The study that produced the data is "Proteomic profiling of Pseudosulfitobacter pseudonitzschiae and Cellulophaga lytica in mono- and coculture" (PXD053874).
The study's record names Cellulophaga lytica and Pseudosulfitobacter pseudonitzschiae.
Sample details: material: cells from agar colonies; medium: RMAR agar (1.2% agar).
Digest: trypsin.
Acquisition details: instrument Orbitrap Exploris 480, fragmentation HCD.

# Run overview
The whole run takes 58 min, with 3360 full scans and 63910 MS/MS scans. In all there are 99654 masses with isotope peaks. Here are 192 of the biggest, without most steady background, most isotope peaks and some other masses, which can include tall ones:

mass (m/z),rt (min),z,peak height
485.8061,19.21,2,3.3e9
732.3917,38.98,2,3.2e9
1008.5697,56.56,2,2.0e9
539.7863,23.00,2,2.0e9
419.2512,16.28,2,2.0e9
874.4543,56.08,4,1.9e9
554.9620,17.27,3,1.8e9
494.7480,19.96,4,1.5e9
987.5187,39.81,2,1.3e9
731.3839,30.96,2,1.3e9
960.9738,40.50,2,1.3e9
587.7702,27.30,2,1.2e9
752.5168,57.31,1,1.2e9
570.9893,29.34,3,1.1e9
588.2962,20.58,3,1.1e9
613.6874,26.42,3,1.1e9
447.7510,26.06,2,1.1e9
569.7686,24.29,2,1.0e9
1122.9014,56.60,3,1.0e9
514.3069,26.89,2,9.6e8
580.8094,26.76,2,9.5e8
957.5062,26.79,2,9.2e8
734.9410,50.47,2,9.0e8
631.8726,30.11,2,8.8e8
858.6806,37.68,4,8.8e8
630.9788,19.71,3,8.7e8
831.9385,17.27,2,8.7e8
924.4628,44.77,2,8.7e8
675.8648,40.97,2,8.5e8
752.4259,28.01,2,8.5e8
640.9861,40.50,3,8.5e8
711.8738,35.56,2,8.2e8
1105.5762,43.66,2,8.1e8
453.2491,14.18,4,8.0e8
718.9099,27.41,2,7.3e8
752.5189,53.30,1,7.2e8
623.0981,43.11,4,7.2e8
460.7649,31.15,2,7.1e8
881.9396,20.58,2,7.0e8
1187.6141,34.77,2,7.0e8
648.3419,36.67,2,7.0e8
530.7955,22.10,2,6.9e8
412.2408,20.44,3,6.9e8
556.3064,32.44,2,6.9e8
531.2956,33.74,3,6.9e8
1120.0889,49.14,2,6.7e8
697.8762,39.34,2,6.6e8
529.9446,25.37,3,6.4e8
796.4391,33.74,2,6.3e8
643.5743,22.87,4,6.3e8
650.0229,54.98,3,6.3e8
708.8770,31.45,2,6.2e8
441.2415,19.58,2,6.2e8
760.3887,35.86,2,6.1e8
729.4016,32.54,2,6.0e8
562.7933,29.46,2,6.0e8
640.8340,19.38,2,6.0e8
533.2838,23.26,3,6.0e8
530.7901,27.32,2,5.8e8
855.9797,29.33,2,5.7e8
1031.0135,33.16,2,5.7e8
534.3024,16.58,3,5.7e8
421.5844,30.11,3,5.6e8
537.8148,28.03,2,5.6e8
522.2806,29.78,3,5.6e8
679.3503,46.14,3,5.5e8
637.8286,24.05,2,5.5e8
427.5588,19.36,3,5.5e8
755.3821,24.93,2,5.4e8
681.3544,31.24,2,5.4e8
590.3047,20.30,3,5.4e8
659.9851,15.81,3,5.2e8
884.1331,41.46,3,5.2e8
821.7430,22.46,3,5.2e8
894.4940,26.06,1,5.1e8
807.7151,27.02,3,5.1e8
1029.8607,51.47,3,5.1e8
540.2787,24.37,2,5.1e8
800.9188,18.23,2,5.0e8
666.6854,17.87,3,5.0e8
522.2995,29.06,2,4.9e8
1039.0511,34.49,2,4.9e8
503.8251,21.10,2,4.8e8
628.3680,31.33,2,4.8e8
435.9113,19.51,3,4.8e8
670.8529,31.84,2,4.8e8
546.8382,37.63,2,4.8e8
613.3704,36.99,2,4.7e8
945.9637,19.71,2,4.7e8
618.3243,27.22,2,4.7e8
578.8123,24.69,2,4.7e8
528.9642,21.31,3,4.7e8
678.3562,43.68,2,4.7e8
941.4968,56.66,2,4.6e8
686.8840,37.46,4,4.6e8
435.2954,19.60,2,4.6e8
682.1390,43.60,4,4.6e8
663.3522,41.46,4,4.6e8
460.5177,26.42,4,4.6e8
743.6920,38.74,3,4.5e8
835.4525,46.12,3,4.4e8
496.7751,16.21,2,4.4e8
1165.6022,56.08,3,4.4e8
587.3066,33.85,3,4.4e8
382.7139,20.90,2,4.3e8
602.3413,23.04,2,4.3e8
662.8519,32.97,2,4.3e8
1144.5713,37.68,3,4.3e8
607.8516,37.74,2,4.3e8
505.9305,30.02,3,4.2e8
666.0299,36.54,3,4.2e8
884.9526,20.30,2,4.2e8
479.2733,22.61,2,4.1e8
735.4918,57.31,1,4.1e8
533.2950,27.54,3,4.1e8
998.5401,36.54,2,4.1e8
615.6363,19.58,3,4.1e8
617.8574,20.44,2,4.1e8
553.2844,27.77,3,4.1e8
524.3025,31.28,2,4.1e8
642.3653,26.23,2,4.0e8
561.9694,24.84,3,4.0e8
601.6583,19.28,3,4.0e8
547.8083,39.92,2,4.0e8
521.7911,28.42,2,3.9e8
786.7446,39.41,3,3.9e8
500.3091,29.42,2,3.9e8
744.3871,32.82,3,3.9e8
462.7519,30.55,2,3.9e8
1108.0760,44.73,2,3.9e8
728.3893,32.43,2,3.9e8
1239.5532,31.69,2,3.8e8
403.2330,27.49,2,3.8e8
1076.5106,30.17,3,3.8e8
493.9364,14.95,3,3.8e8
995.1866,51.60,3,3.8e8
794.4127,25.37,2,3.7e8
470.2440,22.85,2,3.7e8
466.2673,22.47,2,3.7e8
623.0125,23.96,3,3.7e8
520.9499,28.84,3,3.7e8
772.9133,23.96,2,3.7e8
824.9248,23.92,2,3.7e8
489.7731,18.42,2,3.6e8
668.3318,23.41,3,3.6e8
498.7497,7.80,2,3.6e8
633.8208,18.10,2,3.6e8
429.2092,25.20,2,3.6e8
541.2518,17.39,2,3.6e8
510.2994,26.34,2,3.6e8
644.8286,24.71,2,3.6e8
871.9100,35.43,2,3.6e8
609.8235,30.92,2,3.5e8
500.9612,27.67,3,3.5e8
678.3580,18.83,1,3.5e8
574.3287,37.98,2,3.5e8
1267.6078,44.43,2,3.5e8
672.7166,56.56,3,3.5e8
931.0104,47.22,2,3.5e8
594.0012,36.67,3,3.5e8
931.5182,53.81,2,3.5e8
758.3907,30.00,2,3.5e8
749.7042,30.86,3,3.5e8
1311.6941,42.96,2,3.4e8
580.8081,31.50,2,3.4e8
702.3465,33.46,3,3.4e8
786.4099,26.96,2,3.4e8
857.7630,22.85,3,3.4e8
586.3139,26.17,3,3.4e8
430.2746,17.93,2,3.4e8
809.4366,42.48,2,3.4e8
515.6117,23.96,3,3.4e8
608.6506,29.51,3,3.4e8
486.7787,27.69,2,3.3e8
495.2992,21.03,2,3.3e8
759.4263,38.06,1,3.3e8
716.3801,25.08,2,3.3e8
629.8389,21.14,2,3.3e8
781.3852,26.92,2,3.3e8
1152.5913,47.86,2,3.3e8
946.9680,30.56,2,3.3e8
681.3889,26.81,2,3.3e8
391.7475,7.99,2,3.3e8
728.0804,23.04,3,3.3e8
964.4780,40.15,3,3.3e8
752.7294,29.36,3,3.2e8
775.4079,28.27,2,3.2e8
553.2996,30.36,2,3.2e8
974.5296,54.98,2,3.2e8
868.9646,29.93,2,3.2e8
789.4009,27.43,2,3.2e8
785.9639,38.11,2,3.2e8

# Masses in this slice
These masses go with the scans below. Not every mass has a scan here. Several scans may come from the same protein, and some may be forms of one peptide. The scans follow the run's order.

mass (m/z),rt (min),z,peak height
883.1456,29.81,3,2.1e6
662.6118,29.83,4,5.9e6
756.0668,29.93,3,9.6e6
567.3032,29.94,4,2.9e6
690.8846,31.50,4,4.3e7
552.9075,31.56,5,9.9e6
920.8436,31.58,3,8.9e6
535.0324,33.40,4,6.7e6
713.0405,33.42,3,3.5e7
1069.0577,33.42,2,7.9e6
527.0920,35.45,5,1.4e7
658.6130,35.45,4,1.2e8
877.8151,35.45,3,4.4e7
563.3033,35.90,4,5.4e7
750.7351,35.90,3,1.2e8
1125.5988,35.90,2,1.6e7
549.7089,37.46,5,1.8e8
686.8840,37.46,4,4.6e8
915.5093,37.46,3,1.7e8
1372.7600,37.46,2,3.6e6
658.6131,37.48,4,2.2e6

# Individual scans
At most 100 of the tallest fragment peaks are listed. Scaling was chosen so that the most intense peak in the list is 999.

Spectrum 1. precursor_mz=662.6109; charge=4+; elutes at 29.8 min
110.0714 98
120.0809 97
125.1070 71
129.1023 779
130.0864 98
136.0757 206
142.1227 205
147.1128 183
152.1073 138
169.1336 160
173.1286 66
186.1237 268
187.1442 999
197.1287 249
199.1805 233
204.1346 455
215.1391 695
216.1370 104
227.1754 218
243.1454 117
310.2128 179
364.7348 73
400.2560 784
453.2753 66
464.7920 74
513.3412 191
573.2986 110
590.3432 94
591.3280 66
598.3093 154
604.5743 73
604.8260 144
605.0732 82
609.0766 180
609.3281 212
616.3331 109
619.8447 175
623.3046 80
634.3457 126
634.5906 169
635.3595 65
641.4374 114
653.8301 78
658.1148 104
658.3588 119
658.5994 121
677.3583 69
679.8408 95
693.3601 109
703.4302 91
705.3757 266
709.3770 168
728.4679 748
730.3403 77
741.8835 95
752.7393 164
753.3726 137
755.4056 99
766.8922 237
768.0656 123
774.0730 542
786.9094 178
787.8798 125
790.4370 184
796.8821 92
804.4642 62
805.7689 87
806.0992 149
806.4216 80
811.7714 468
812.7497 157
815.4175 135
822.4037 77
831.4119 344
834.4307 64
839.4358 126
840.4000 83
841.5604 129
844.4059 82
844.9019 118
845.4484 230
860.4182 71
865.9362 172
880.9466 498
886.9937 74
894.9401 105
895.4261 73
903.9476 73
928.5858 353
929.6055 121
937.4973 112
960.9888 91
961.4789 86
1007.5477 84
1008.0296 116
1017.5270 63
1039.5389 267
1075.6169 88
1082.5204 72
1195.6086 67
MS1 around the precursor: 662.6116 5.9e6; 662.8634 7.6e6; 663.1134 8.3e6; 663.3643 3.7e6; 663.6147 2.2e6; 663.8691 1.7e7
Best hit: LTLGGKPLHTFEDYM[Oxidation]SISKLPVGK
How sure: 0.99
Protein: Ferritin Dps family protein (Celly_2509, F0RI45)
Peak identities: 110.0714 immonium H, 120.0809 immonium F, 129.1023 y1-H2O, 130.0864 y1-NH3, 136.0757 immonium Y, 147.1128 y1, 152.1073 y3++, 186.1237 y2-H2O, 187.1442 a2, 197.1287 b2-H2O, 204.1346 y2, 215.1391 b2, 243.1454 internal GGK, 310.2128 b3-H2O, 364.7348 y7++, 400.2560 y4, 464.7920 y9++, 513.3412 y5, 609.0766 y22++++, 609.3281 y22++++ 13C, 619.8447 y11++, 623.3046 y16+++, 641.4374 y6, 658.1148 prec-H2O++++, 658.3588 prec-NH3++++, 677.3583 y12++, 693.3601 y18+++, 705.3757 b13++, 728.4679 y7, 741.8835 y13++, 774.0730 y21+++, 786.9094 b14++, 806.4216 y14-H2O++, 811.7714 y22+++, 815.4175 y14++, 834.4307 b23+++, 841.5604 y8, 845.4484 y23+++, 860.4182 b15++, 865.9362 y15++, 894.9401 b16-H2O++, 895.4261 b16-NH3++, 903.9476 b16++, 928.5858 y9, 1039.5389 y18++, 1075.6169 y10

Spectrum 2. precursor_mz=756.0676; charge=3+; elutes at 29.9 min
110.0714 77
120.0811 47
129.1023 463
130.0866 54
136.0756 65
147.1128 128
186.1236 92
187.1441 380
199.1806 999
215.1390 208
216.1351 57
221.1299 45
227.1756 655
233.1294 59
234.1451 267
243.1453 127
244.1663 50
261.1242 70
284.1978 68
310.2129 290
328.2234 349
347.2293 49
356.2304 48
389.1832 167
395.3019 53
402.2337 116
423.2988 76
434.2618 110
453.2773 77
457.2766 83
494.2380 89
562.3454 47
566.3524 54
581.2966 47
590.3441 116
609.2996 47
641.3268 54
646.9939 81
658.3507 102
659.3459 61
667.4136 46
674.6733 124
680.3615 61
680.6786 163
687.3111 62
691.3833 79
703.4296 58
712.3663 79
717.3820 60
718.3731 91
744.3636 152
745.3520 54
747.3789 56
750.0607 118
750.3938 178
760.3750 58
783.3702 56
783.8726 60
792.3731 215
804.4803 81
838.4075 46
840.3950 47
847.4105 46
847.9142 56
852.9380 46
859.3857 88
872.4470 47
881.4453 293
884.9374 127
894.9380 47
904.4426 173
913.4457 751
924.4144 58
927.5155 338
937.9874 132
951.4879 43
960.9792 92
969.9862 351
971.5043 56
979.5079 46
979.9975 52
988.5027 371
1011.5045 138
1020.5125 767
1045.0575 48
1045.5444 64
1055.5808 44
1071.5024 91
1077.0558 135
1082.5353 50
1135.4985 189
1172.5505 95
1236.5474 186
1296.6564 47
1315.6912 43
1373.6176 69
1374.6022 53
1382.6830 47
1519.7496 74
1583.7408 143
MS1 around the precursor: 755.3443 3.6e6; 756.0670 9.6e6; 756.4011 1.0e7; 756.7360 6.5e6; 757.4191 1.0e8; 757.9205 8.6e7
Best hit: ILTLGGKPLHTFEDYM[Oxidation]SISK
How sure: 0.99
Protein: Ferritin Dps family protein (Celly_2509, F0RI45)
Peak identities: 110.0714 immonium H, 120.0811 immonium F, 129.1023 y1-H2O, 130.0866 y1-NH3, 136.0756 immonium Y, 147.1128 y1, 186.1236 internal GK, 187.1441 internal LT-CO, 199.1806 a2, 215.1390 internal LT, 216.1351 y2-H2O, 227.1756 b2, 234.1451 y2, 243.1453 internal GGK, 310.2129 b3-H2O, 328.2234 b3, 347.2293 y3, 356.2304 internal LGGK, 423.2988 b4-H2O, 434.2618 y4, 566.3524 b11++, 581.2966 y5, 646.9939 y17+++, 680.3615 y6-CH4SO, 680.6786 y18+++, 687.3111 y11++, 718.3731 y19+++, 744.3636 y6, 750.0607 prec-H2O+++, 750.3938 prec-NH3+++, 760.3750 y13-CH4SO++, 783.3702 y13-H2O++, 783.8726 y13-H2O++ 13C, 792.3731 y13++, 847.4105 y14-H2O++, 847.9142 y14-NH3++, 852.9380 y15-CH4SO++, 859.3857 y7, 881.4453 y16-CH4SO++, 884.9374 y15++, 904.4426 y16-H2O++, 913.4457 y16++, 937.9874 y17-CH4SO++, 960.9792 y17-H2O++, 969.9862 y17++, 1011.5045 y18-H2O++, 1020.5125 y18++, 1045.0575 y19-CH4SO++, 1071.5024 y9-CH4SO, 1077.0558 y19++, 1135.4985 y9, 1172.5505 y10-CH4SO, 1236.5474 y10, 1373.6176 y11, 1519.7496 y13-CH4SO, 1583.7408 y13

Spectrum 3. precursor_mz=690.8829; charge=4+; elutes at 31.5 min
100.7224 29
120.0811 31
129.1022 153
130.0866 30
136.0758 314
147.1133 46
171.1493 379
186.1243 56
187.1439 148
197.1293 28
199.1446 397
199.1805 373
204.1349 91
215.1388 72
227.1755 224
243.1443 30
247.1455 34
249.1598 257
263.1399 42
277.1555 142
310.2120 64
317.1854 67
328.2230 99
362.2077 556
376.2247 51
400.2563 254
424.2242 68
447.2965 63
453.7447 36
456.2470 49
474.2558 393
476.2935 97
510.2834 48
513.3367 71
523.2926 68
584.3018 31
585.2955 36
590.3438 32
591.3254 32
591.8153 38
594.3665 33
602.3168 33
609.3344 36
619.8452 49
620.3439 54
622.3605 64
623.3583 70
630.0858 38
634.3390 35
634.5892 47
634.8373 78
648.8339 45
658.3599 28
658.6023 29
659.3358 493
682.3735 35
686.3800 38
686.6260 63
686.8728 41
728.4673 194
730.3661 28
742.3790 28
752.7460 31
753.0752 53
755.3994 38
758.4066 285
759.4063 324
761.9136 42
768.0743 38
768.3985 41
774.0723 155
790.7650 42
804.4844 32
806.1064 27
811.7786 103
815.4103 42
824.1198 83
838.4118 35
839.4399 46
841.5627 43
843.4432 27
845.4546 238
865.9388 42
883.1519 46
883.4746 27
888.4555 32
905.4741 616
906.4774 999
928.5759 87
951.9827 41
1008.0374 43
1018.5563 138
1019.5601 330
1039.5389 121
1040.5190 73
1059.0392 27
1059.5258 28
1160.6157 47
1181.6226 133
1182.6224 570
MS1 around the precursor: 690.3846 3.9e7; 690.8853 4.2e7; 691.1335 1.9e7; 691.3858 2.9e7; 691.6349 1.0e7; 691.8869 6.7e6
Relative to scan 1, this peptide measures about 113.09 Da heavier. Recurring here: scan 1's y9, y11++, y14++, y15++, y18++, y21+++, y22+++ and y23+++. Moved by the same mass, divided by the ion's charge: scan 1's b2 to 328.2230 (b3 here), b13++ to 761.9136 (b14++ here), b14++ to 843.4432 (b15++ here).
Best hit: ILTLGGKPLHTFEDYM[Oxidation]SISKLPVGK
How sure: 0.99
Protein: Ferritin Dps family protein (Celly_2509, F0RI45)
Peak identities: 120.0811 immonium F, 129.1022 y1-H2O, 130.0866 y1-NH3, 136.0758 immonium Y, 147.1133 y1, 186.1243 y2-H2O, 199.1805 a2, 204.1349 y2, 227.1755 b2, 243.1443 internal GGK, 310.2120 b3-H2O, 328.2230 b3, 400.2563 y4, 447.2965 b9++, 513.3367 y5, 619.8452 y11++, 620.3439 y11++ 13C, 634.3390 y23++++, 634.5892 y23++++ 13C, 634.8373 y23++++ 13C2, 686.3800 prec-H2O++++, 686.6260 prec-NH3++++, 686.8728 prec-NH3++++ 13C, 728.4673 y7, 761.9136 b14++, 774.0723 y21+++, 811.7786 y22+++, 815.4103 y14++, 841.5627 y8, 843.4432 b15++, 845.4546 y23+++, 865.9388 y15++, 883.1519 y24+++, 928.5759 y9, 951.9827 b17-NH3++, 1039.5389 y18++, 1160.6157 y21++
Further peaks fit a co-eluting peptide: VVYIFVGQPTEK (2+, m/z 690.38): 199.1446 b2, 362.2077 b3, 474.2558 y4, 602.3168 y5, 622.3605 b5, 659.3358 y6, 758.4066 y7, 905.4741 y8, 1018.5563 y9, 1181.6226 y10

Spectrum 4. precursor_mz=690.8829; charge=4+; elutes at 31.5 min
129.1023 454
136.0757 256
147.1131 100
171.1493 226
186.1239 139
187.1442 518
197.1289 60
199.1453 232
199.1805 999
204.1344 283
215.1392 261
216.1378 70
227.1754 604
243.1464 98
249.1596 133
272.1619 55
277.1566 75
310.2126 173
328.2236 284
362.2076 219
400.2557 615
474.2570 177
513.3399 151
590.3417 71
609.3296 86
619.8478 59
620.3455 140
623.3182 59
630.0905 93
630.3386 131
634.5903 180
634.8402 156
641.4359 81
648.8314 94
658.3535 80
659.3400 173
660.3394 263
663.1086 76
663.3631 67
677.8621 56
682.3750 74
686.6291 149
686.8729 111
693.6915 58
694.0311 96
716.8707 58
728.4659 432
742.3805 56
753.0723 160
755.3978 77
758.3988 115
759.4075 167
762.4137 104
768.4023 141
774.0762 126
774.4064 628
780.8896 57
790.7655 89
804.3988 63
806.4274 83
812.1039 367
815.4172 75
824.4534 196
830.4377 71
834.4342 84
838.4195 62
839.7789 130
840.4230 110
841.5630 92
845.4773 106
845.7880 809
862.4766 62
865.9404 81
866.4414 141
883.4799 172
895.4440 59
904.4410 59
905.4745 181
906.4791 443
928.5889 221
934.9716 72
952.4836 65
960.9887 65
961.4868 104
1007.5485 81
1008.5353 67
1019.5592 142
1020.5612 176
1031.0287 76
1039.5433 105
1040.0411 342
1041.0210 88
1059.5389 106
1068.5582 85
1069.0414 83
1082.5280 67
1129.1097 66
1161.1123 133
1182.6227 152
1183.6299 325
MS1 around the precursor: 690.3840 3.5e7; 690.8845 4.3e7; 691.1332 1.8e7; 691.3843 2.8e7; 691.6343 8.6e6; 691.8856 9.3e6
Same precursor as scan 3 and at about the same time. Shared peaks include scan 3's y7, y8, y9, y11++, y14++, y15++, y18++ and y21+++.
Best hit: ILTLGGKPLHTFEDYM[Oxidation]SISKLPVGK
How sure: 0.99
Protein: Ferritin Dps family protein (Celly_2509, F0RI45)
Peak identities: 129.1023 y1-H2O, 136.0757 immonium Y, 147.1131 y1, 186.1239 y2-H2O, 199.1805 a2, 204.1344 y2, 227.1754 b2, 243.1464 internal GGK, 272.1619 internal TLG, 310.2126 b3-H2O, 328.2236 b3, 400.2557 y4, 513.3399 y5, 619.8478 y11++, 623.3182 y16+++, 641.4359 y6, 686.6291 prec-NH3++++, 728.4659 y7, 774.0762 y21+++, 815.4172 y14++, 834.4342 b15-H2O++, 841.5630 y8, 865.9404 y15++, 866.4414 y15++ 13C, 928.5889 y9, 1031.0287 y18-NH3++, 1039.5433 y18++
Further peaks fit a co-eluting peptide: VVYIFVGQPTEK (2+, m/z 690.38): 199.1453 b2, 362.2076 b3, 474.2570 y4, 659.3400 y6, 905.4745 y8

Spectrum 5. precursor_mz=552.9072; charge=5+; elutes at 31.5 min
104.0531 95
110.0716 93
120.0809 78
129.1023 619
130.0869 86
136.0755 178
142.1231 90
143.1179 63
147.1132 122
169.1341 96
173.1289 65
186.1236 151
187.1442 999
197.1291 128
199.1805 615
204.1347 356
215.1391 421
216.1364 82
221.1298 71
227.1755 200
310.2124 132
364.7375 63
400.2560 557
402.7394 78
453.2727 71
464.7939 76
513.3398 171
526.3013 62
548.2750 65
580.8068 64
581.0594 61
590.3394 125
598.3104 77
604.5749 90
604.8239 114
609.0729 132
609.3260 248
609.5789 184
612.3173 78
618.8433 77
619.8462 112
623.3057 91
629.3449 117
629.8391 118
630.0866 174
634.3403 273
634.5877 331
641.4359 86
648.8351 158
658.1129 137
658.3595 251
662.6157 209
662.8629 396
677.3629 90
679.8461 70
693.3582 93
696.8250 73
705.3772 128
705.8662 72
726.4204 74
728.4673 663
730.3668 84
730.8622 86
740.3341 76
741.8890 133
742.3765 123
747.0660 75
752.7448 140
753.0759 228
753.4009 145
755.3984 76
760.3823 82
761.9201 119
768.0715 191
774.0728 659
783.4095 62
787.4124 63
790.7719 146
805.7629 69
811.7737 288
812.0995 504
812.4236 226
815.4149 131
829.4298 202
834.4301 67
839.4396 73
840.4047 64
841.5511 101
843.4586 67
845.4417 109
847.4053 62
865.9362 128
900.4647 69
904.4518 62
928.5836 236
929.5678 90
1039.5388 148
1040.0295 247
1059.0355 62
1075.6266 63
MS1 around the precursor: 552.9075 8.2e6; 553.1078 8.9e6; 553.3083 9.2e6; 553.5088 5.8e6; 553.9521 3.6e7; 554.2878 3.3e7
The same neutral mass as scan 3, in a different charge state and at about the same time. Shared peaks include that scan's y8, y9, y11++, y14++, y15++, y18++, y21+++ and y22+++.
Best hit: ILTLGGKPLHTFEDYM[Oxidation]SISKLPVGK
How sure: 0.99
Protein: Ferritin Dps family protein (Celly_2509, F0RI45)
Peak identities: 104.0531 immonium M, 110.0716 immonium H, 120.0809 immonium F, 129.1023 y1-H2O, 130.0869 y1-NH3, 136.0755 immonium Y, 147.1132 y1, 186.1236 y2-H2O, 199.1805 a2, 204.1347 y2, 227.1755 b2, 310.2124 b3-H2O, 364.7375 y7++, 400.2560 y4, 464.7939 y9++, 513.3398 y5, 619.8462 y11++, 641.4359 y6, 677.3629 y12++, 693.3582 y18+++, 728.4673 y7, 753.4009 b14-NH3++, 761.9201 b14++, 774.0728 y21+++, 811.7737 y22+++, 815.4149 y14++, 841.5511 y8, 865.9362 y15++, 928.5836 y9, 1039.5388 y18++, 1075.6266 y10

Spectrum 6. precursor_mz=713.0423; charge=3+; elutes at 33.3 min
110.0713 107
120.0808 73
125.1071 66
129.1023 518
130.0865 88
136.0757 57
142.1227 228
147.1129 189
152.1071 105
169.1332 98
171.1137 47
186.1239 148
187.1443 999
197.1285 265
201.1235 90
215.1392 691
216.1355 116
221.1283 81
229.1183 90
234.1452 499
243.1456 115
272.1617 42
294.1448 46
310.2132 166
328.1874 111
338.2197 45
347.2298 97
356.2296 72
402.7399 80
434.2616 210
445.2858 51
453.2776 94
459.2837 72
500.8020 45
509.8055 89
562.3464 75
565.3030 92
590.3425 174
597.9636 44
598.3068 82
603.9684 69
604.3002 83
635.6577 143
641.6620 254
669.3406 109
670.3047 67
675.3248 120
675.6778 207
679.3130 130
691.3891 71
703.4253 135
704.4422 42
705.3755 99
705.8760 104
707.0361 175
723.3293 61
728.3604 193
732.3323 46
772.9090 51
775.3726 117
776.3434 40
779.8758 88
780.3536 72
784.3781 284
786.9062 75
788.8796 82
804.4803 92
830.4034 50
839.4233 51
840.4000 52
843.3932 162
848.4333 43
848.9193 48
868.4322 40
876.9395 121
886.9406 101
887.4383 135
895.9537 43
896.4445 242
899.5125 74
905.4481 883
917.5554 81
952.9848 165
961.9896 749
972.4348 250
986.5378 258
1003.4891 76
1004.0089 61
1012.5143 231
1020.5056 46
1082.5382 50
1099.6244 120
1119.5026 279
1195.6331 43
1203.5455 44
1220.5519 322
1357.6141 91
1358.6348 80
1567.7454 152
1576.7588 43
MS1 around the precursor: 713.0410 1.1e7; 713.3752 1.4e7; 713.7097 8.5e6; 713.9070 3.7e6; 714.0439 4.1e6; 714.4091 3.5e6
Compared with scan 2, this peptide measures about 129.08 Da lighter. Shared peaks include that scan's y1, y2, y3 and y4. Moved by the same mass, divided by the ion's charge: that scan's y17++ to 905.4481 (y16++ here), y17+++ to 603.9684 (y16+++ here), y19++ to 1012.5143 (y18++ here).
Best hit: LTLGGKPLHTFEDYMSISK
How sure: 0.99
Protein: Ferritin Dps family protein (Celly_2509, F0RI45)
Peak identities: 110.0713 immonium H, 120.0808 immonium F, 129.1023 y1-H2O, 130.0865 y1-NH3, 136.0757 immonium Y, 147.1129 y1, 171.1137 internal LG, 186.1239 internal GK, 187.1443 a2, 197.1285 b2-H2O, 201.1235 internal SI, 215.1392 b2, 216.1355 y2-H2O, 234.1452 y2, 243.1456 internal GGK, 272.1617 internal TLG, 310.2132 b3-H2O, 347.2298 y3, 356.2296 internal LGGK, 434.2616 y4, 459.2837 b9++, 500.8020 b10-H2O++, 509.8055 b10++, 565.3030 y5, 603.9684 y16+++, 604.3002 y16+++ 13C, 641.6620 y17+++, 670.3047 y11-H2O++, 679.3130 y11++, 705.3755 b13++, 705.8760 b13++ 13C, 707.0361 prec-H2O+++, 728.3604 y6, 775.3726 y13-H2O++, 784.3781 y13++, 786.9062 b14++, 839.4233 y14-H2O++, 843.3932 y7, 848.4333 y14++, 876.9395 y15++, 886.9406 b16-H2O++, 887.4383 b16-NH3++, 896.4445 y16-H2O++, 905.4481 y16++, 917.5554 b9, 952.9848 y17-H2O++, 961.9896 y17++, 972.4348 y8, 1004.0089 y18-NH3++, 1012.5143 y18++, 1119.5026 y9, 1220.5519 y10, 1357.6141 y11, 1567.7454 y13

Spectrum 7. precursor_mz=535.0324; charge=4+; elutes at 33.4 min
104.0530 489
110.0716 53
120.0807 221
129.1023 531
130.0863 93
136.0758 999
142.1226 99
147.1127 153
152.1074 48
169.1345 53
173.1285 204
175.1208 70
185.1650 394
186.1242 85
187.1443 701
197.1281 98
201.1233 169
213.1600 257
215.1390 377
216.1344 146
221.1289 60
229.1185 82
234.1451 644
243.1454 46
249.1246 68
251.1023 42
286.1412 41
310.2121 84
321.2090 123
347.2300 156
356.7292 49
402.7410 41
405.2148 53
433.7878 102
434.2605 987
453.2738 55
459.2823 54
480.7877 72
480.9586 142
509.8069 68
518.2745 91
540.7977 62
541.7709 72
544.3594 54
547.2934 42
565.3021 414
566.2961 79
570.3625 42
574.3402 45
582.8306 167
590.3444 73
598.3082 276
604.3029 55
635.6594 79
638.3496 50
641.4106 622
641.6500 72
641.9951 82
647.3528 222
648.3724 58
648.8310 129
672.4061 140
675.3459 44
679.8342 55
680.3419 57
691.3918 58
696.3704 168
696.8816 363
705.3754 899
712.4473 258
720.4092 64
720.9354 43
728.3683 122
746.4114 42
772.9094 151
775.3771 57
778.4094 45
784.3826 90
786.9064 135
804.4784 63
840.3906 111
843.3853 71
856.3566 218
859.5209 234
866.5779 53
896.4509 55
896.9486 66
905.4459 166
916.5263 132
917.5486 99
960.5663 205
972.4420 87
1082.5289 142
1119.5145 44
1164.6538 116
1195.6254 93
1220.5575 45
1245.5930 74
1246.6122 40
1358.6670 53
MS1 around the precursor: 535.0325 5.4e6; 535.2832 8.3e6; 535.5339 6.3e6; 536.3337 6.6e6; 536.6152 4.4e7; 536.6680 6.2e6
The same neutral mass as scan 6, in a different charge state and at about the same time. The peaks in common include that scan's y5, y6, y7, y8, y9, y10, y13++ and y16++.
Best hit: LTLGGKPLHTFEDYMSISK
How sure: 0.99
Protein: Ferritin Dps family protein (Celly_2509, F0RI45)
Peak identities: 104.0530 immonium M, 110.0716 immonium H, 120.0807 immonium F, 129.1023 y1-H2O, 130.0863 y1-NH3, 136.0758 immonium Y, 147.1127 y1, 173.1285 internal SI-CO, 186.1242 internal GK, 187.1443 a2, 197.1281 b2-H2O, 201.1233 internal SI, 215.1390 b2, 216.1344 y2-H2O, 221.1289 internal TF-CO, 234.1451 y2, 243.1454 internal GGK, 249.1246 internal TF, 310.2121 b3-H2O, 347.2300 y3, 434.2605 y4, 459.2823 b9++, 509.8069 b10++, 547.2934 y5-H2O, 565.3021 y5, 570.3625 b6, 574.3402 b11-H2O++, 675.3459 y18+++, 696.3704 b13-H2O++, 705.3754 b13++, 728.3683 y6, 775.3771 y13-H2O++, 784.3826 y13++, 786.9064 b14++, 843.3853 y7, 896.4509 y16-H2O++, 896.9486 y16-H2O++ 13C, 905.4459 y16++, 917.5486 b9, 972.4420 y8, 1119.5145 y9, 1220.5575 y10

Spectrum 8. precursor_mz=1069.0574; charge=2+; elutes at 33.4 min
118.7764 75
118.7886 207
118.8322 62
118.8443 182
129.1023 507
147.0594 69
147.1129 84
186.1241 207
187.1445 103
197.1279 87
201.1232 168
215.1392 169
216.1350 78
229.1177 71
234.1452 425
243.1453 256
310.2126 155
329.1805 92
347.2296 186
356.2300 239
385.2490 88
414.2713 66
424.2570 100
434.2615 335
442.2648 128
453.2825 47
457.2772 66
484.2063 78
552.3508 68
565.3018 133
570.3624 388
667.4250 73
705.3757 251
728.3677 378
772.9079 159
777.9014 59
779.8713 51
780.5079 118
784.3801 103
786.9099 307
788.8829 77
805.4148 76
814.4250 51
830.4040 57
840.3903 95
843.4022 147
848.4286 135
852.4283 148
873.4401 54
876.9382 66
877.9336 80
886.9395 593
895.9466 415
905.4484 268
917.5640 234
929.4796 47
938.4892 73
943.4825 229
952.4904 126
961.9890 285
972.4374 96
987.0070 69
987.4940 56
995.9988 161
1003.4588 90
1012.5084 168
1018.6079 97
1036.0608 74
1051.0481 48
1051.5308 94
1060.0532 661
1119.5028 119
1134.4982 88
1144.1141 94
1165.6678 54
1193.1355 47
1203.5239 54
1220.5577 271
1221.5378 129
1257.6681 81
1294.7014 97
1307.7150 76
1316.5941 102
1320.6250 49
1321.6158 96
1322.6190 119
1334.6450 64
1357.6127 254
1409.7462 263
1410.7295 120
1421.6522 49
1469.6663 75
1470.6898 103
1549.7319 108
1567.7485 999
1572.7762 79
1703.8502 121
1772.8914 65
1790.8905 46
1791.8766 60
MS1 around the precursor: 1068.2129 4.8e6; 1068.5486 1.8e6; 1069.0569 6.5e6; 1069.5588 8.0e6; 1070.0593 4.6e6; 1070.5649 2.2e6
Same neutral mass as scan 7, in a different charge state and at about the same time. Shared peaks include scan 7's y5, y6, y7, y8, y9, y10, y13++ and y16++.
Best hit: LTLGGKPLHTFEDYMSISK
How sure: 0.99
Protein: Ferritin Dps family protein (Celly_2509, F0RI45)
Peak identities: 129.1023 y1-H2O, 147.1129 y1, 186.1241 internal GK, 187.1445 a2, 197.1279 b2-H2O, 201.1232 internal SI, 215.1392 b2, 216.1350 y2-H2O, 234.1452 y2, 243.1453 internal GGK, 310.2126 b3-H2O, 329.1805 internal TLGG, 347.2296 y3, 356.2300 internal LGGK, 385.2490 b4, 414.2713 a5, 424.2570 b5-H2O, 434.2615 y4, 442.2648 b5, 552.3508 b6-H2O, 565.3018 y5, 570.3624 b6, 705.3757 b13++, 728.3677 y6, 777.9014 b14-H2O++, 780.5079 b8, 784.3801 y13++, 786.9099 b14++, 843.4022 y7, 848.4286 y14++, 852.4283 b15++, 876.9382 y15++, 886.9395 b16-H2O++, 895.9466 b16++, 905.4484 y16++, 917.5640 b9, 943.4825 b17-H2O++, 952.4904 b17++, 961.9890 y17++, 972.4374 y8, 987.0070 b18-H2O++, 987.4940 b18-NH3++, 995.9988 b18++, 1012.5084 y18++, 1018.6079 b10, 1060.0532 prec-H2O++, 1119.5028 y9, 1165.6678 b11, 1203.5239 y10-NH3, 1220.5577 y10, 1357.6127 y11, 1409.7462 b13, 1470.6898 y12, 1549.7319 y13-H2O, 1567.7485 y13, 1703.8502 b15, 1772.8914 b16-H2O, 1790.8905 b16, 1791.8766 y16-H2O

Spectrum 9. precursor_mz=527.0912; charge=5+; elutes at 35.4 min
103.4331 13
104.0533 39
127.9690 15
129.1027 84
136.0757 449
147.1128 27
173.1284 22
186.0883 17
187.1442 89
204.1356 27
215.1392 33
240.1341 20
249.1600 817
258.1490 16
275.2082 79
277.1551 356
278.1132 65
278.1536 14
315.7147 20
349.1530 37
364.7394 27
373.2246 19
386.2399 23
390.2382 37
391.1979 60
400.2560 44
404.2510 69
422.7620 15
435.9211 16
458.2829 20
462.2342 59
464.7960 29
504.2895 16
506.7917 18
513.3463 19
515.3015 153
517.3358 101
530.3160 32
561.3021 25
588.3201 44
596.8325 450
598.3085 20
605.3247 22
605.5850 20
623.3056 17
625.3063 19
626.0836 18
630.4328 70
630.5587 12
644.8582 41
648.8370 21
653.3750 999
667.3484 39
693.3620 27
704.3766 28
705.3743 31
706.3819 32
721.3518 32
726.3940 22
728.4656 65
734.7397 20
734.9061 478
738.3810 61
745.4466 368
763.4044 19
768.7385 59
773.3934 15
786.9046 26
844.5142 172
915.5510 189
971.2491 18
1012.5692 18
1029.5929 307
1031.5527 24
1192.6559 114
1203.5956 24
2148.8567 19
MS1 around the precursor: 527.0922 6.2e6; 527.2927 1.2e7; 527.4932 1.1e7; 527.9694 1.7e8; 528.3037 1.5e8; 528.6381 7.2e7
Relative to scan 1, this peptide measures about 15.99 Da lighter. The peaks in common include scan 1's b14++, y1, y2, y4, y5, y7, y7++ and y9++. Moved by the same mass, divided by the ion's charge: scan 1's y18++ to 1031.5527, y21+++ to 768.7385.
Best hit: LTLGGKPLHTFEDYMSISKLPVGK
How sure: 0.90
Protein: Ferritin Dps family protein (Celly_2509, F0RI45)
Peak identities: 104.0533 immonium M, 129.1027 y1-H2O, 136.0757 immonium Y, 147.1128 y1, 187.1442 a2, 204.1356 y2, 215.1392 b2, 364.7394 y7++, 400.2560 y4, 464.7960 y9++, 513.3463 y5, 530.3160 y10++, 705.3743 b13++, 728.4656 y7, 768.7385 y21+++, 786.9046 b14++, 1031.5527 y18++

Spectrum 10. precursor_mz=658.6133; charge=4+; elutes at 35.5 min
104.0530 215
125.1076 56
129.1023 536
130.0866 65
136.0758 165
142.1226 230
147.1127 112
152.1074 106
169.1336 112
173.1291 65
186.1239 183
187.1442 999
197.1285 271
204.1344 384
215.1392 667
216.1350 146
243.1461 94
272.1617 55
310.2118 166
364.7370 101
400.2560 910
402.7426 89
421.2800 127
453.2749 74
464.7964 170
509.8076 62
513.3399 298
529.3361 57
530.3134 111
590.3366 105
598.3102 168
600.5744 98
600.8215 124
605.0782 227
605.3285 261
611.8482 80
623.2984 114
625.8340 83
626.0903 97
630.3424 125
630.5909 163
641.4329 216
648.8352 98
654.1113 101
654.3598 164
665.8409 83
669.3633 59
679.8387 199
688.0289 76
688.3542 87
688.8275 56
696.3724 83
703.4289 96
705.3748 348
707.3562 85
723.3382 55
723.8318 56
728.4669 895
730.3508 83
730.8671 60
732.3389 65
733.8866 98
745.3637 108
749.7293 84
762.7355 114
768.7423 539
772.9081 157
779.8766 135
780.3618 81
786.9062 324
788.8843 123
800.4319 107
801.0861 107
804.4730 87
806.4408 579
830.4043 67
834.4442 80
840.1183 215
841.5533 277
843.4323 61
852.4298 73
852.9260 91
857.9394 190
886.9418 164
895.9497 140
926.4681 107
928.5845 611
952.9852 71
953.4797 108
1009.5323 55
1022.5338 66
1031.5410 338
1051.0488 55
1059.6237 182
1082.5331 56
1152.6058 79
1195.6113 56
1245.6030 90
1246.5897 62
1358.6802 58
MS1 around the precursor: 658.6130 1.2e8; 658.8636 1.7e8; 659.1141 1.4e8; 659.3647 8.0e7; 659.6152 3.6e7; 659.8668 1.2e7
Same neutral mass as scan 9, in a different charge state and at about the same time. Shared peaks include that scan's y4, y5, y7, y7++, y9++, y10++, y18++ and y21+++.
Best hit: LTLGGKPLHTFEDYMSISKLPVGK
How sure: 0.99
Protein: Ferritin Dps family protein (Celly_2509, F0RI45)
Peak identities: 104.0530 immonium M, 129.1023 y1-H2O, 130.0866 y1-NH3, 136.0758 immonium Y, 147.1127 y1, 152.1074 y3++, 186.1239 y2-H2O, 187.1442 a2, 197.1285 b2-H2O, 204.1344 y2, 215.1392 b2, 216.1350 internal SK, 243.1461 internal GGK, 272.1617 internal TLG, 310.2118 b3-H2O, 364.7370 y7++, 400.2560 y4, 421.2800 y8++, 464.7964 y9++, 509.8076 b10++, 513.3399 y5, 530.3134 y10++, 605.0782 y22++++, 605.3285 y22++++ 13C, 611.8482 y11++, 630.3424 y23++++, 630.5909 y23++++ 13C, 641.4329 y6, 654.1113 prec-H2O++++, 654.3598 prec-NH3++++, 669.3633 y12++, 688.0289 y18+++, 696.3724 b13-H2O++, 705.3748 b13++, 728.4669 y7, 733.8866 y13++, 749.7293 y20+++, 768.7423 y21+++, 786.9062 b14++, 806.4408 y22+++, 840.1183 y23+++, 841.5533 y8, 843.4323 b15-H2O++, 852.4298 b15++, 852.9260 b15++ 13C, 857.9394 y15++, 886.9418 b16-H2O++, 895.9497 b16++, 926.4681 y16++, 928.5845 y9, 1022.5338 y18-H2O++, 1031.5410 y18++, 1051.0488 b19-H2O++, 1059.6237 y10, 1152.6058 y21++

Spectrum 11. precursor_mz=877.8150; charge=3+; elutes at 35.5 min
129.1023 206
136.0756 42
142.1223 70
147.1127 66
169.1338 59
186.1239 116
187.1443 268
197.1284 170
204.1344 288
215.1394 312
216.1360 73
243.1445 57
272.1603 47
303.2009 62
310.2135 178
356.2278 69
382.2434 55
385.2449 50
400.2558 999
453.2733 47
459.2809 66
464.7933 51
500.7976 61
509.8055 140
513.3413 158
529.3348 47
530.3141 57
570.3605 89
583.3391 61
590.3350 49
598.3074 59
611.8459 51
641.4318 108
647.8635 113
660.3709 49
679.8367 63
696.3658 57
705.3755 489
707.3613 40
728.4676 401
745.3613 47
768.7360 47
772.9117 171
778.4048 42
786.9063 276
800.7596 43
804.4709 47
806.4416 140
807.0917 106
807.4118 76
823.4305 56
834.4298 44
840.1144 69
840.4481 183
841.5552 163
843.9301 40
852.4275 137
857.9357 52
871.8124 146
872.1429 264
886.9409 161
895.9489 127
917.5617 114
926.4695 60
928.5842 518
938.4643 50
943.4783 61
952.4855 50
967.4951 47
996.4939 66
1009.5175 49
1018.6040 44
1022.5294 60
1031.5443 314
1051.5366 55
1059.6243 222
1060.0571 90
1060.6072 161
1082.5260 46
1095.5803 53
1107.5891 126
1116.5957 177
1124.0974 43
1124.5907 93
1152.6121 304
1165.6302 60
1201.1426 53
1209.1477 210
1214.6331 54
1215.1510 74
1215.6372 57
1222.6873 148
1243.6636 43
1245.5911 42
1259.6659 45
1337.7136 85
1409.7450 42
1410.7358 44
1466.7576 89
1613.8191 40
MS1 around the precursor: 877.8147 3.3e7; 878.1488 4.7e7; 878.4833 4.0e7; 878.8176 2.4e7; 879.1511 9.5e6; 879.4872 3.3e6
The same neutral mass as scan 10, in a different charge state and at about the same time. Shared peaks include that scan's y10++, y11++, y15++, y16++, y18++, y21++, y21+++ and y23+++.
Best hit: LTLGGKPLHTFEDYMSISKLPVGK
How sure: 0.99
Protein: Ferritin Dps family protein (Celly_2509, F0RI45)
Peak identities: 129.1023 y1-H2O, 136.0756 immonium Y, 147.1127 y1, 186.1239 y2-H2O, 187.1443 a2, 197.1284 b2-H2O, 204.1344 y2, 215.1394 b2, 216.1360 internal SK, 243.1445 internal GGK, 272.1603 internal TLG, 303.2009 y3, 310.2135 b3-H2O, 356.2278 y7-NH3++, 382.2434 b8-NH3++, 385.2449 b4, 400.2558 y4, 459.2809 b9++, 464.7933 y9++, 500.7976 b10-H2O++, 509.8055 b10++, 513.3413 y5, 530.3141 y10++, 570.3605 b6, 583.3391 b11++, 611.8459 y11++, 641.4318 y6, 647.8635 b12++, 696.3658 b13-H2O++, 705.3755 b13++, 728.4676 y7, 768.7360 y21+++, 786.9063 b14++, 807.4118 y14++, 840.1144 y23+++, 840.4481 y23+++ 13C, 841.5552 y8, 852.4275 b15++, 857.9357 y15++, 871.8124 prec-H2O+++, 872.1429 prec-NH3+++, 886.9409 b16-H2O++, 895.9489 b16++, 917.5617 b9, 926.4695 y16++, 928.5842 y9, 943.4783 b17-H2O++, 952.4855 b17++, 1018.6040 b10, 1022.5294 y18-H2O++, 1031.5443 y18++, 1051.5366 b19-NH3++, 1059.6243 y10, 1060.0571 b19++, 1095.5803 y19++, 1107.5891 b20-H2O++, 1116.5957 b20++, 1124.0974 y20++, 1124.5907 y20++ 13C, 1152.6121 y21++, 1209.1477 y22++, 1222.6873 y11, 1259.6659 y23++, 1337.7136 y12, 1409.7450 b13, 1466.7576 y13, 1613.8191 y14

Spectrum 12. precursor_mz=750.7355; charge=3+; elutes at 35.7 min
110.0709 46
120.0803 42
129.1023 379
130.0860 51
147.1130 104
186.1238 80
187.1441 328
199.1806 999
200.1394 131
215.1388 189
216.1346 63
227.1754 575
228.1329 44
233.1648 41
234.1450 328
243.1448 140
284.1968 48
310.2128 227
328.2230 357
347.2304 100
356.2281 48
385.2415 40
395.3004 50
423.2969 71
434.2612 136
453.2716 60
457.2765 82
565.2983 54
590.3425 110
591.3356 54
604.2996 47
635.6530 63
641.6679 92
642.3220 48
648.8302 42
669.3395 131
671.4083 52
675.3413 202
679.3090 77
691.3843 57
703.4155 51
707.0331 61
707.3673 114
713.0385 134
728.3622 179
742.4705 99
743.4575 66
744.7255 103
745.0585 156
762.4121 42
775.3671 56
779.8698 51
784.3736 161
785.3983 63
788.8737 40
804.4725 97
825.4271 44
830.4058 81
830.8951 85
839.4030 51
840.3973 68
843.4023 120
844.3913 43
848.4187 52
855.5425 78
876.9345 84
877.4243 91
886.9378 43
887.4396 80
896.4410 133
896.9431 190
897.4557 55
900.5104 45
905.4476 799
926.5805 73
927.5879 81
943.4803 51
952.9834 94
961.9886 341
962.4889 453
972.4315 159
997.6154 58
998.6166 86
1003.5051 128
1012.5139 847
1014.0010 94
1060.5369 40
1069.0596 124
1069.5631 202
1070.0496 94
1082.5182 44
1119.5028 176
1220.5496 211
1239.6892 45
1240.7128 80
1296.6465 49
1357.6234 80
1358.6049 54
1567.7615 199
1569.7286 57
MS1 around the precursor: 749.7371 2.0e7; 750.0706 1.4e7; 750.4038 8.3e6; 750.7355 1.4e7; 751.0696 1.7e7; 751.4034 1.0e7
Relative to scan 2, this peptide measures about 16.00 Da lighter. Recurring here: scan 2's b2, b3, y1, y2, y3 and y4. Shifted by that mass: scan 2's y5 to 565.2983, y6 to 728.3622, y9 to 1119.5028, y10 to 1220.5496, y11 to 1357.6234.
Best hit: ILTLGGKPLHTFEDYMSISK
How sure: 0.99
Protein: Ferritin Dps family protein (Celly_2509, F0RI45)
Peak identities: 110.0709 immonium H, 120.0803 immonium F, 129.1023 y1-H2O, 130.0860 y1-NH3, 147.1130 y1, 186.1238 internal GK, 187.1441 internal LT-CO, 199.1806 a2, 215.1388 internal LT, 216.1346 y2-H2O, 227.1754 b2, 228.1329 internal LGG, 234.1450 y2, 243.1448 internal GGK, 310.2128 b3-H2O, 328.2230 b3, 347.2304 y3, 356.2281 internal LGGK, 385.2415 internal LTLG, 423.2969 b4-H2O, 434.2612 y4, 565.2983 y5, 675.3413 y18+++, 679.3090 y11++, 713.0385 y19+++, 728.3622 y6, 744.7255 prec-H2O+++, 745.0585 prec-NH3+++, 775.3671 y13-H2O++, 784.3736 y13++, 848.4187 y14++, 876.9345 y15++, 896.4410 y16-H2O++, 896.9431 y16-H2O++ 13C, 905.4476 y16++, 943.4803 b17-H2O++, 952.9834 y17-H2O++, 961.9886 y17++, 962.4889 y17++ 13C, 972.4315 y8, 1003.5051 y18-H2O++, 1012.5139 y18++, 1060.5369 y19-NH3++, 1069.0596 y19++, 1069.5631 y19++ 13C, 1119.5028 y9, 1220.5496 y10, 1357.6234 y11, 1567.7615 y13

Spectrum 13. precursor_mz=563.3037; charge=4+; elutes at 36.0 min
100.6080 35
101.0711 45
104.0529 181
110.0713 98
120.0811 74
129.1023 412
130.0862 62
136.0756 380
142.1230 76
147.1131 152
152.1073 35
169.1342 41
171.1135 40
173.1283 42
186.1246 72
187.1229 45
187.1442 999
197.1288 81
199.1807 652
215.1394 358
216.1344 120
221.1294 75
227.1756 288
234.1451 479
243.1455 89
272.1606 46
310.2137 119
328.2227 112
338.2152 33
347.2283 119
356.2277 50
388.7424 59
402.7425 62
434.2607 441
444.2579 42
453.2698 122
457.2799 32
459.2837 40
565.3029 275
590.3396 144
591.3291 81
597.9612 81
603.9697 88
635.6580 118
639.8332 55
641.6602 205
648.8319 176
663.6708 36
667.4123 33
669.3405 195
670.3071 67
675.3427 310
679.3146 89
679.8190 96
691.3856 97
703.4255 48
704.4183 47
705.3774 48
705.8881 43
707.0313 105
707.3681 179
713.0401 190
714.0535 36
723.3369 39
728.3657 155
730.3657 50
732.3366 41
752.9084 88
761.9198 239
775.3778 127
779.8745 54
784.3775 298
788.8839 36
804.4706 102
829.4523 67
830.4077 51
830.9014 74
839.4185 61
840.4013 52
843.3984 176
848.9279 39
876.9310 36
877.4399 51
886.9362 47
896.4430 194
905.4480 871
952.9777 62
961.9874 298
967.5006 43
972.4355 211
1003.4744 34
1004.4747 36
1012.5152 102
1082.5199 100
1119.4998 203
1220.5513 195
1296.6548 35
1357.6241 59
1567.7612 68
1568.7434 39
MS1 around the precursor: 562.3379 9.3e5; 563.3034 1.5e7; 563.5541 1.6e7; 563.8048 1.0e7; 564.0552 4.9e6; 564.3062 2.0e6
The same neutral mass as scan 12, in a different charge state and at about the same time. The peaks in common include that scan's y13, y13++, y15++, y16++, y17++, y18++, y18+++ and y19+++.
Best hit: ILTLGGKPLHTFEDYMSISK
How sure: 0.99
Protein: Ferritin Dps family protein (Celly_2509, F0RI45)
Peak identities: 104.0529 immonium M, 110.0713 immonium H, 120.0811 immonium F, 129.1023 y1-H2O, 130.0862 y1-NH3, 136.0756 immonium Y, 147.1131 y1, 171.1135 internal LG, 186.1246 internal GK, 187.1442 internal LT-CO, 197.1288 internal LT-H2O, 199.1807 a2, 215.1394 internal LT, 216.1344 y2-H2O, 227.1756 b2, 234.1451 y2, 243.1455 internal GGK, 272.1606 internal TLG, 310.2137 b3-H2O, 328.2227 b3, 347.2283 y3, 356.2277 internal LGGK, 434.2607 y4, 565.3029 y5, 603.9697 y16+++, 641.6602 y17+++, 670.3071 y11-H2O++, 675.3427 y18+++, 679.3146 y11++, 679.8190 y11++ 13C, 713.0401 y19+++, 728.3657 y6, 752.9084 b14-H2O++, 761.9198 b14++, 775.3778 y13-H2O++, 784.3775 y13++, 839.4185 y14-H2O++, 843.3984 y7, 876.9310 y15++, 877.4399 y15++ 13C, 896.4430 y16-H2O++, 905.4480 y16++, 952.9777 y17-H2O++, 961.9874 y17++, 972.4355 y8, 1012.5152 y18++, 1119.4998 y9, 1220.5513 y10, 1357.6241 y11, 1567.7612 y13

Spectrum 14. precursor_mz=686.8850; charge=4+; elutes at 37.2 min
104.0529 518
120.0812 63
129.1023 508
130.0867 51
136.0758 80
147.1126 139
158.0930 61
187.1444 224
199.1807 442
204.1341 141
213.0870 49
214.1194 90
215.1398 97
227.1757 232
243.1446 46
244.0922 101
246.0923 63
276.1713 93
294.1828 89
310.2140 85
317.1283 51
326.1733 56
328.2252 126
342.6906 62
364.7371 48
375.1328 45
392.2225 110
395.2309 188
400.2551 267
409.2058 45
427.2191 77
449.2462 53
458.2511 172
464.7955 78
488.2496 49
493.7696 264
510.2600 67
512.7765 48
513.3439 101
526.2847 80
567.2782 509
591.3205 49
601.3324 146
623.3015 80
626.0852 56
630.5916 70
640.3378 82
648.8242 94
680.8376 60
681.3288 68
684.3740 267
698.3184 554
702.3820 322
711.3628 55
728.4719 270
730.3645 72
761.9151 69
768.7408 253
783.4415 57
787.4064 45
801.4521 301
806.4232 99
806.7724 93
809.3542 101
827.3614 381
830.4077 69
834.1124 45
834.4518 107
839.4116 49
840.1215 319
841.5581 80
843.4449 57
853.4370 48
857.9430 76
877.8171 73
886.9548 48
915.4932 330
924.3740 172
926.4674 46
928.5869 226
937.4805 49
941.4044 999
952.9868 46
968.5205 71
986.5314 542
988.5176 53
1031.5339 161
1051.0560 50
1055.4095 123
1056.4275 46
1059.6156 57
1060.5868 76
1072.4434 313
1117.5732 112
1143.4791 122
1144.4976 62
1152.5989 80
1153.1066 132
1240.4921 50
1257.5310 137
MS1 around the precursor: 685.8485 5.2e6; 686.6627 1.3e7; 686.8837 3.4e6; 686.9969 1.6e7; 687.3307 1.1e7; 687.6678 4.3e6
Relative to scan 5, the neutral mass is about 15.99 Da lighter. Shared peaks include scan 5's y2, y4, y5, y7, y7++, y8, y9 and y9++. Moved by the same mass, divided by the ion's charge: that scan's y10 to 1059.6156, y15++ to 857.9430, y18++ to 1031.5339, y21+++ to 768.7408.
Best hit: ILTLGGKPLHTFEDYMSISKLPVGK
How sure: 0.99
Protein: Ferritin Dps family protein (Celly_2509, F0RI45)
Peak identities: 104.0529 immonium M, 120.0812 immonium F, 129.1023 y1-H2O, 130.0867 y1-NH3, 136.0758 immonium Y, 147.1126 y1, 199.1807 a2, 204.1341 y2, 227.1757 b2, 243.1446 internal GGK, 310.2140 b3-H2O, 328.2252 b3, 364.7371 y7++, 400.2551 y4, 464.7955 y9++, 513.3439 y5, 728.4719 y7, 761.9151 b14++, 768.7408 y21+++, 806.4232 y22+++, 834.4518 b15-H2O++, 840.1215 y23+++, 841.5581 y8, 843.4449 b15++, 857.9430 y15++, 877.8171 y24+++, 926.4674 y16++, 928.5869 y9, 1031.5339 y18++, 1059.6156 y10, 1152.5989 y21++, 1153.1066 y21++ 13C
Further peaks fit a co-eluting peptide: KFPDLTVNAMNEMGDTFK (3+, m/z 686.66): 276.1713 b2, 294.1828 y2, 395.2309 y3, 488.2496 b4, 510.2600 y4, 567.2782 y5, 601.3324 b5, 698.3184 y6, 702.3820 b6, 801.4521 b7, 827.3614 y7, 915.4932 b8, 941.4044 y8, 986.5314 b9, 1072.4434 y9, 1117.5732 b10, 1143.4791 y10, 1257.5310 y11

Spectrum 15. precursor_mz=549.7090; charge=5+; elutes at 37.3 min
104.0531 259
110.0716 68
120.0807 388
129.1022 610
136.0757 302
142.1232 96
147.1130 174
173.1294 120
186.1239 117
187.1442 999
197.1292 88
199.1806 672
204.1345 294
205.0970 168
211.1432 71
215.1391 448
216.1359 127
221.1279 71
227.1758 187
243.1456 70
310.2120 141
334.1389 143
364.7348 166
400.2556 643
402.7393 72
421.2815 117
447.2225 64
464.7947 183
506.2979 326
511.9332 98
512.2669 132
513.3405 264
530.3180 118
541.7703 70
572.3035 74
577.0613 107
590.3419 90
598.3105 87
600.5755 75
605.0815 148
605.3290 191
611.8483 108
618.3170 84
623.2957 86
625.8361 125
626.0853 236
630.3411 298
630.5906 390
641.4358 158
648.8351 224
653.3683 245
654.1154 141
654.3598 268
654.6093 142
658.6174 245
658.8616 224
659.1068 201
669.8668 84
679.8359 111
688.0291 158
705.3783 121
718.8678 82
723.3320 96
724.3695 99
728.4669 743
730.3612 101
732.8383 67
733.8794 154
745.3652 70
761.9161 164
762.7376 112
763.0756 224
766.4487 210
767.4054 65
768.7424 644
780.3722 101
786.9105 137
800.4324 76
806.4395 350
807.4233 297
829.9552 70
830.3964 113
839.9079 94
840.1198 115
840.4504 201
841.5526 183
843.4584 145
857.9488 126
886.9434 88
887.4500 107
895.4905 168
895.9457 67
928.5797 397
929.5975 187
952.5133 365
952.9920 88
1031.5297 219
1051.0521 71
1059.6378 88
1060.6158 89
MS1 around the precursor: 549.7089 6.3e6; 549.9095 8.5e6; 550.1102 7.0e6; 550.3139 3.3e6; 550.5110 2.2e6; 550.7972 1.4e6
The same neutral mass as scan 14, at another charge and at about the same time. Recurring here: that scan's y9, y9++, y10, y15++, y18++, y21+++, y22+++ and y23+++.
Best hit: ILTLGGKPLHTFEDYMSISKLPVGK
How sure: 0.99
Protein: Ferritin Dps family protein (Celly_2509, F0RI45)
Peak identities: 104.0531 immonium M, 110.0716 immonium H, 120.0807 immonium F, 129.1022 y1-H2O, 136.0757 immonium Y, 147.1130 y1, 186.1239 y2-H2O, 187.1442 internal LT-CO, 197.1292 internal PV, 199.1806 a2, 204.1345 y2, 211.1432 internal PL, 215.1391 internal LT, 216.1359 internal SK, 227.1758 b2, 243.1456 internal GGK, 310.2120 b3-H2O, 364.7348 y7++, 400.2556 y4, 421.2815 y8++, 464.7947 y9++, 513.3405 y5, 530.3180 y10++, 572.3035 y15+++, 611.8483 y11++, 641.4358 y6, 688.0291 y18+++, 728.4669 y7, 733.8794 y13++, 761.9161 b14++, 768.7424 y21+++, 806.4395 y22+++, 807.4233 y14++, 840.1198 y23+++, 840.4504 y23+++ 13C, 841.5526 y8, 843.4584 b15++, 857.9488 y15++, 928.5797 y9, 1031.5297 y18++, 1059.6378 y10

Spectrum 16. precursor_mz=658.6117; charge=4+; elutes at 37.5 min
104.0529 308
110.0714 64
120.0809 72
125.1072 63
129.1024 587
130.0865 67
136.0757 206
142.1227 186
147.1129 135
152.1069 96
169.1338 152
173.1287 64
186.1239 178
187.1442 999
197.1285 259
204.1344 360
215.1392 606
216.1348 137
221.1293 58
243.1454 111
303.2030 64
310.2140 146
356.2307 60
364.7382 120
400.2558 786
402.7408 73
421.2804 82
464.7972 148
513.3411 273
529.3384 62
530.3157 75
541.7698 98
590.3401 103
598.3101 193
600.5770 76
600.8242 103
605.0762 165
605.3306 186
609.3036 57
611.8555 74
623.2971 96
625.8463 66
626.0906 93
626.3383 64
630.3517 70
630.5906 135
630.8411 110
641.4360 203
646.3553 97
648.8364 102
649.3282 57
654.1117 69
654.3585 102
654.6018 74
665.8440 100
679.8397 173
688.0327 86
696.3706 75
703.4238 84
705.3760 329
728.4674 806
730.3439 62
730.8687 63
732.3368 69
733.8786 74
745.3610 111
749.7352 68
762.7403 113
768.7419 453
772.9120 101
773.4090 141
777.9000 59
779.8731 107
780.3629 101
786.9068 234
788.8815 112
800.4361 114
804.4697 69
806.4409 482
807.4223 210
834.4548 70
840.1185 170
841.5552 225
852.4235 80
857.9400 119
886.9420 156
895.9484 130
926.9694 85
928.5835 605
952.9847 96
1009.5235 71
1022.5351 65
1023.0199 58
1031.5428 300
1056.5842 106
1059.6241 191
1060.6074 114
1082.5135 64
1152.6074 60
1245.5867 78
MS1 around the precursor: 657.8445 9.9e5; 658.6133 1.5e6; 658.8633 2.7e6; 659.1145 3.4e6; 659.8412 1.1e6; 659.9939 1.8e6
Same neutral mass as scan 9, at another charge, but 2 min later. The peaks in common include scan 9's y4, y5, y7, y7++, y9++, y10++, y18++ and y21+++.
Best hit: LTLGGKPLHTFEDYMSISKLPVGK
How sure: 0.99
Protein: Ferritin Dps family protein (Celly_2509, F0RI45)
Peak identities: 104.0529 immonium M, 110.0714 immonium H, 120.0809 immonium F, 129.1024 y1-H2O, 130.0865 y1-NH3, 136.0757 immonium Y, 147.1129 y1, 152.1069 y3++, 186.1239 y2-H2O, 187.1442 a2, 197.1285 b2-H2O, 204.1344 y2, 215.1392 b2, 216.1348 internal SK, 243.1454 internal GGK, 303.2030 y3, 310.2140 b3-H2O, 356.2307 internal LGGK, 364.7382 y7++, 400.2558 y4, 421.2804 y8++, 464.7972 y9++, 513.3411 y5, 530.3157 y10++, 605.0762 y22++++, 605.3306 y22++++ 13C, 641.4360 y6, 654.1117 prec-H2O++++, 654.3585 prec-NH3++++, 688.0327 y18+++, 696.3706 b13-H2O++, 705.3760 b13++, 728.4674 y7, 733.8786 y13++, 749.7352 y20+++, 768.7419 y21+++, 777.9000 b14-H2O++, 786.9068 b14++, 806.4409 y22+++, 807.4223 y14++, 840.1185 y23+++, 841.5552 y8, 852.4235 b15++, 857.9400 y15++, 886.9420 b16-H2O++, 895.9484 b16++, 928.5835 y9, 1022.5351 y18-H2O++, 1023.0199 y18-NH3++, 1031.5428 y18++, 1059.6241 y10, 1152.6074 y21++

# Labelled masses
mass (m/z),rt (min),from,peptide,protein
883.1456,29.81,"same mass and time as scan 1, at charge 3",LTLGGKPLHTFEDYM[Oxidation]SISKLPVGK,Ferritin Dps family protein (F0RI45)
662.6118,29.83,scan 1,LTLGGKPLHTFEDYM[Oxidation]SISKLPVGK,Ferritin Dps family protein (F0RI45)
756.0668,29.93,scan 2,ILTLGGKPLHTFEDYM[Oxidation]SISK,Ferritin Dps family protein (F0RI45)
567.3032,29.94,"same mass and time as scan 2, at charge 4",ILTLGGKPLHTFEDYM[Oxidation]SISK,Ferritin Dps family protein (F0RI45)
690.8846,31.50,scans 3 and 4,ILTLGGKPLHTFEDYM[Oxidation]SISKLPVGK,Ferritin Dps family protein (F0RI45)
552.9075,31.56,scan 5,ILTLGGKPLHTFEDYM[Oxidation]SISKLPVGK,Ferritin Dps family protein (F0RI45)
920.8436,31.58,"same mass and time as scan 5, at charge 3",ILTLGGKPLHTFEDYM[Oxidation]SISKLPVGK,Ferritin Dps family protein (F0RI45)
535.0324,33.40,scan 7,LTLGGKPLHTFEDYMSISK,Ferritin Dps family protein (F0RI45)
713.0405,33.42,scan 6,LTLGGKPLHTFEDYMSISK,Ferritin Dps family protein (F0RI45)
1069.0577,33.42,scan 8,LTLGGKPLHTFEDYMSISK,Ferritin Dps family protein (F0RI45)
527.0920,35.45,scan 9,LTLGGKPLHTFEDYMSISKLPVGK,Ferritin Dps family protein (F0RI45)
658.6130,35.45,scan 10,LTLGGKPLHTFEDYMSISKLPVGK,Ferritin Dps family protein (F0RI45)
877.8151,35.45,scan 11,LTLGGKPLHTFEDYMSISKLPVGK,Ferritin Dps family protein (F0RI45)
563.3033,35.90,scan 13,ILTLGGKPLHTFEDYMSISK,Ferritin Dps family protein (F0RI45)
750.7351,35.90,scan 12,ILTLGGKPLHTFEDYMSISK,Ferritin Dps family protein (F0RI45)
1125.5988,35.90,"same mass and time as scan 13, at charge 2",ILTLGGKPLHTFEDYMSISK,Ferritin Dps family protein (F0RI45)
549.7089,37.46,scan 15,ILTLGGKPLHTFEDYMSISKLPVGK,Ferritin Dps family protein (F0RI45)
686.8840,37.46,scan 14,ILTLGGKPLHTFEDYMSISKLPVGK,Ferritin Dps family protein (F0RI45)
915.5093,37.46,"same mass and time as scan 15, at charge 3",ILTLGGKPLHTFEDYMSISKLPVGK,Ferritin Dps family protein (F0RI45)
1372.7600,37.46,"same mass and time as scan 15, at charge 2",ILTLGGKPLHTFEDYMSISKLPVGK,Ferritin Dps family protein (F0RI45)
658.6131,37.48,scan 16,LTLGGKPLHTFEDYMSISKLPVGK,Ferritin Dps family protein (F0RI45)

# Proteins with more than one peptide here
- Scans 1, 2, 3, 4, 5, 6, 7, 8, 9, 10, 11, 12, 13, 14, 15 and 16: 4 peptides of Ferritin Dps family protein (Celly_2509, F0RI45). These scans cover residues 71-95 of its 157 residues.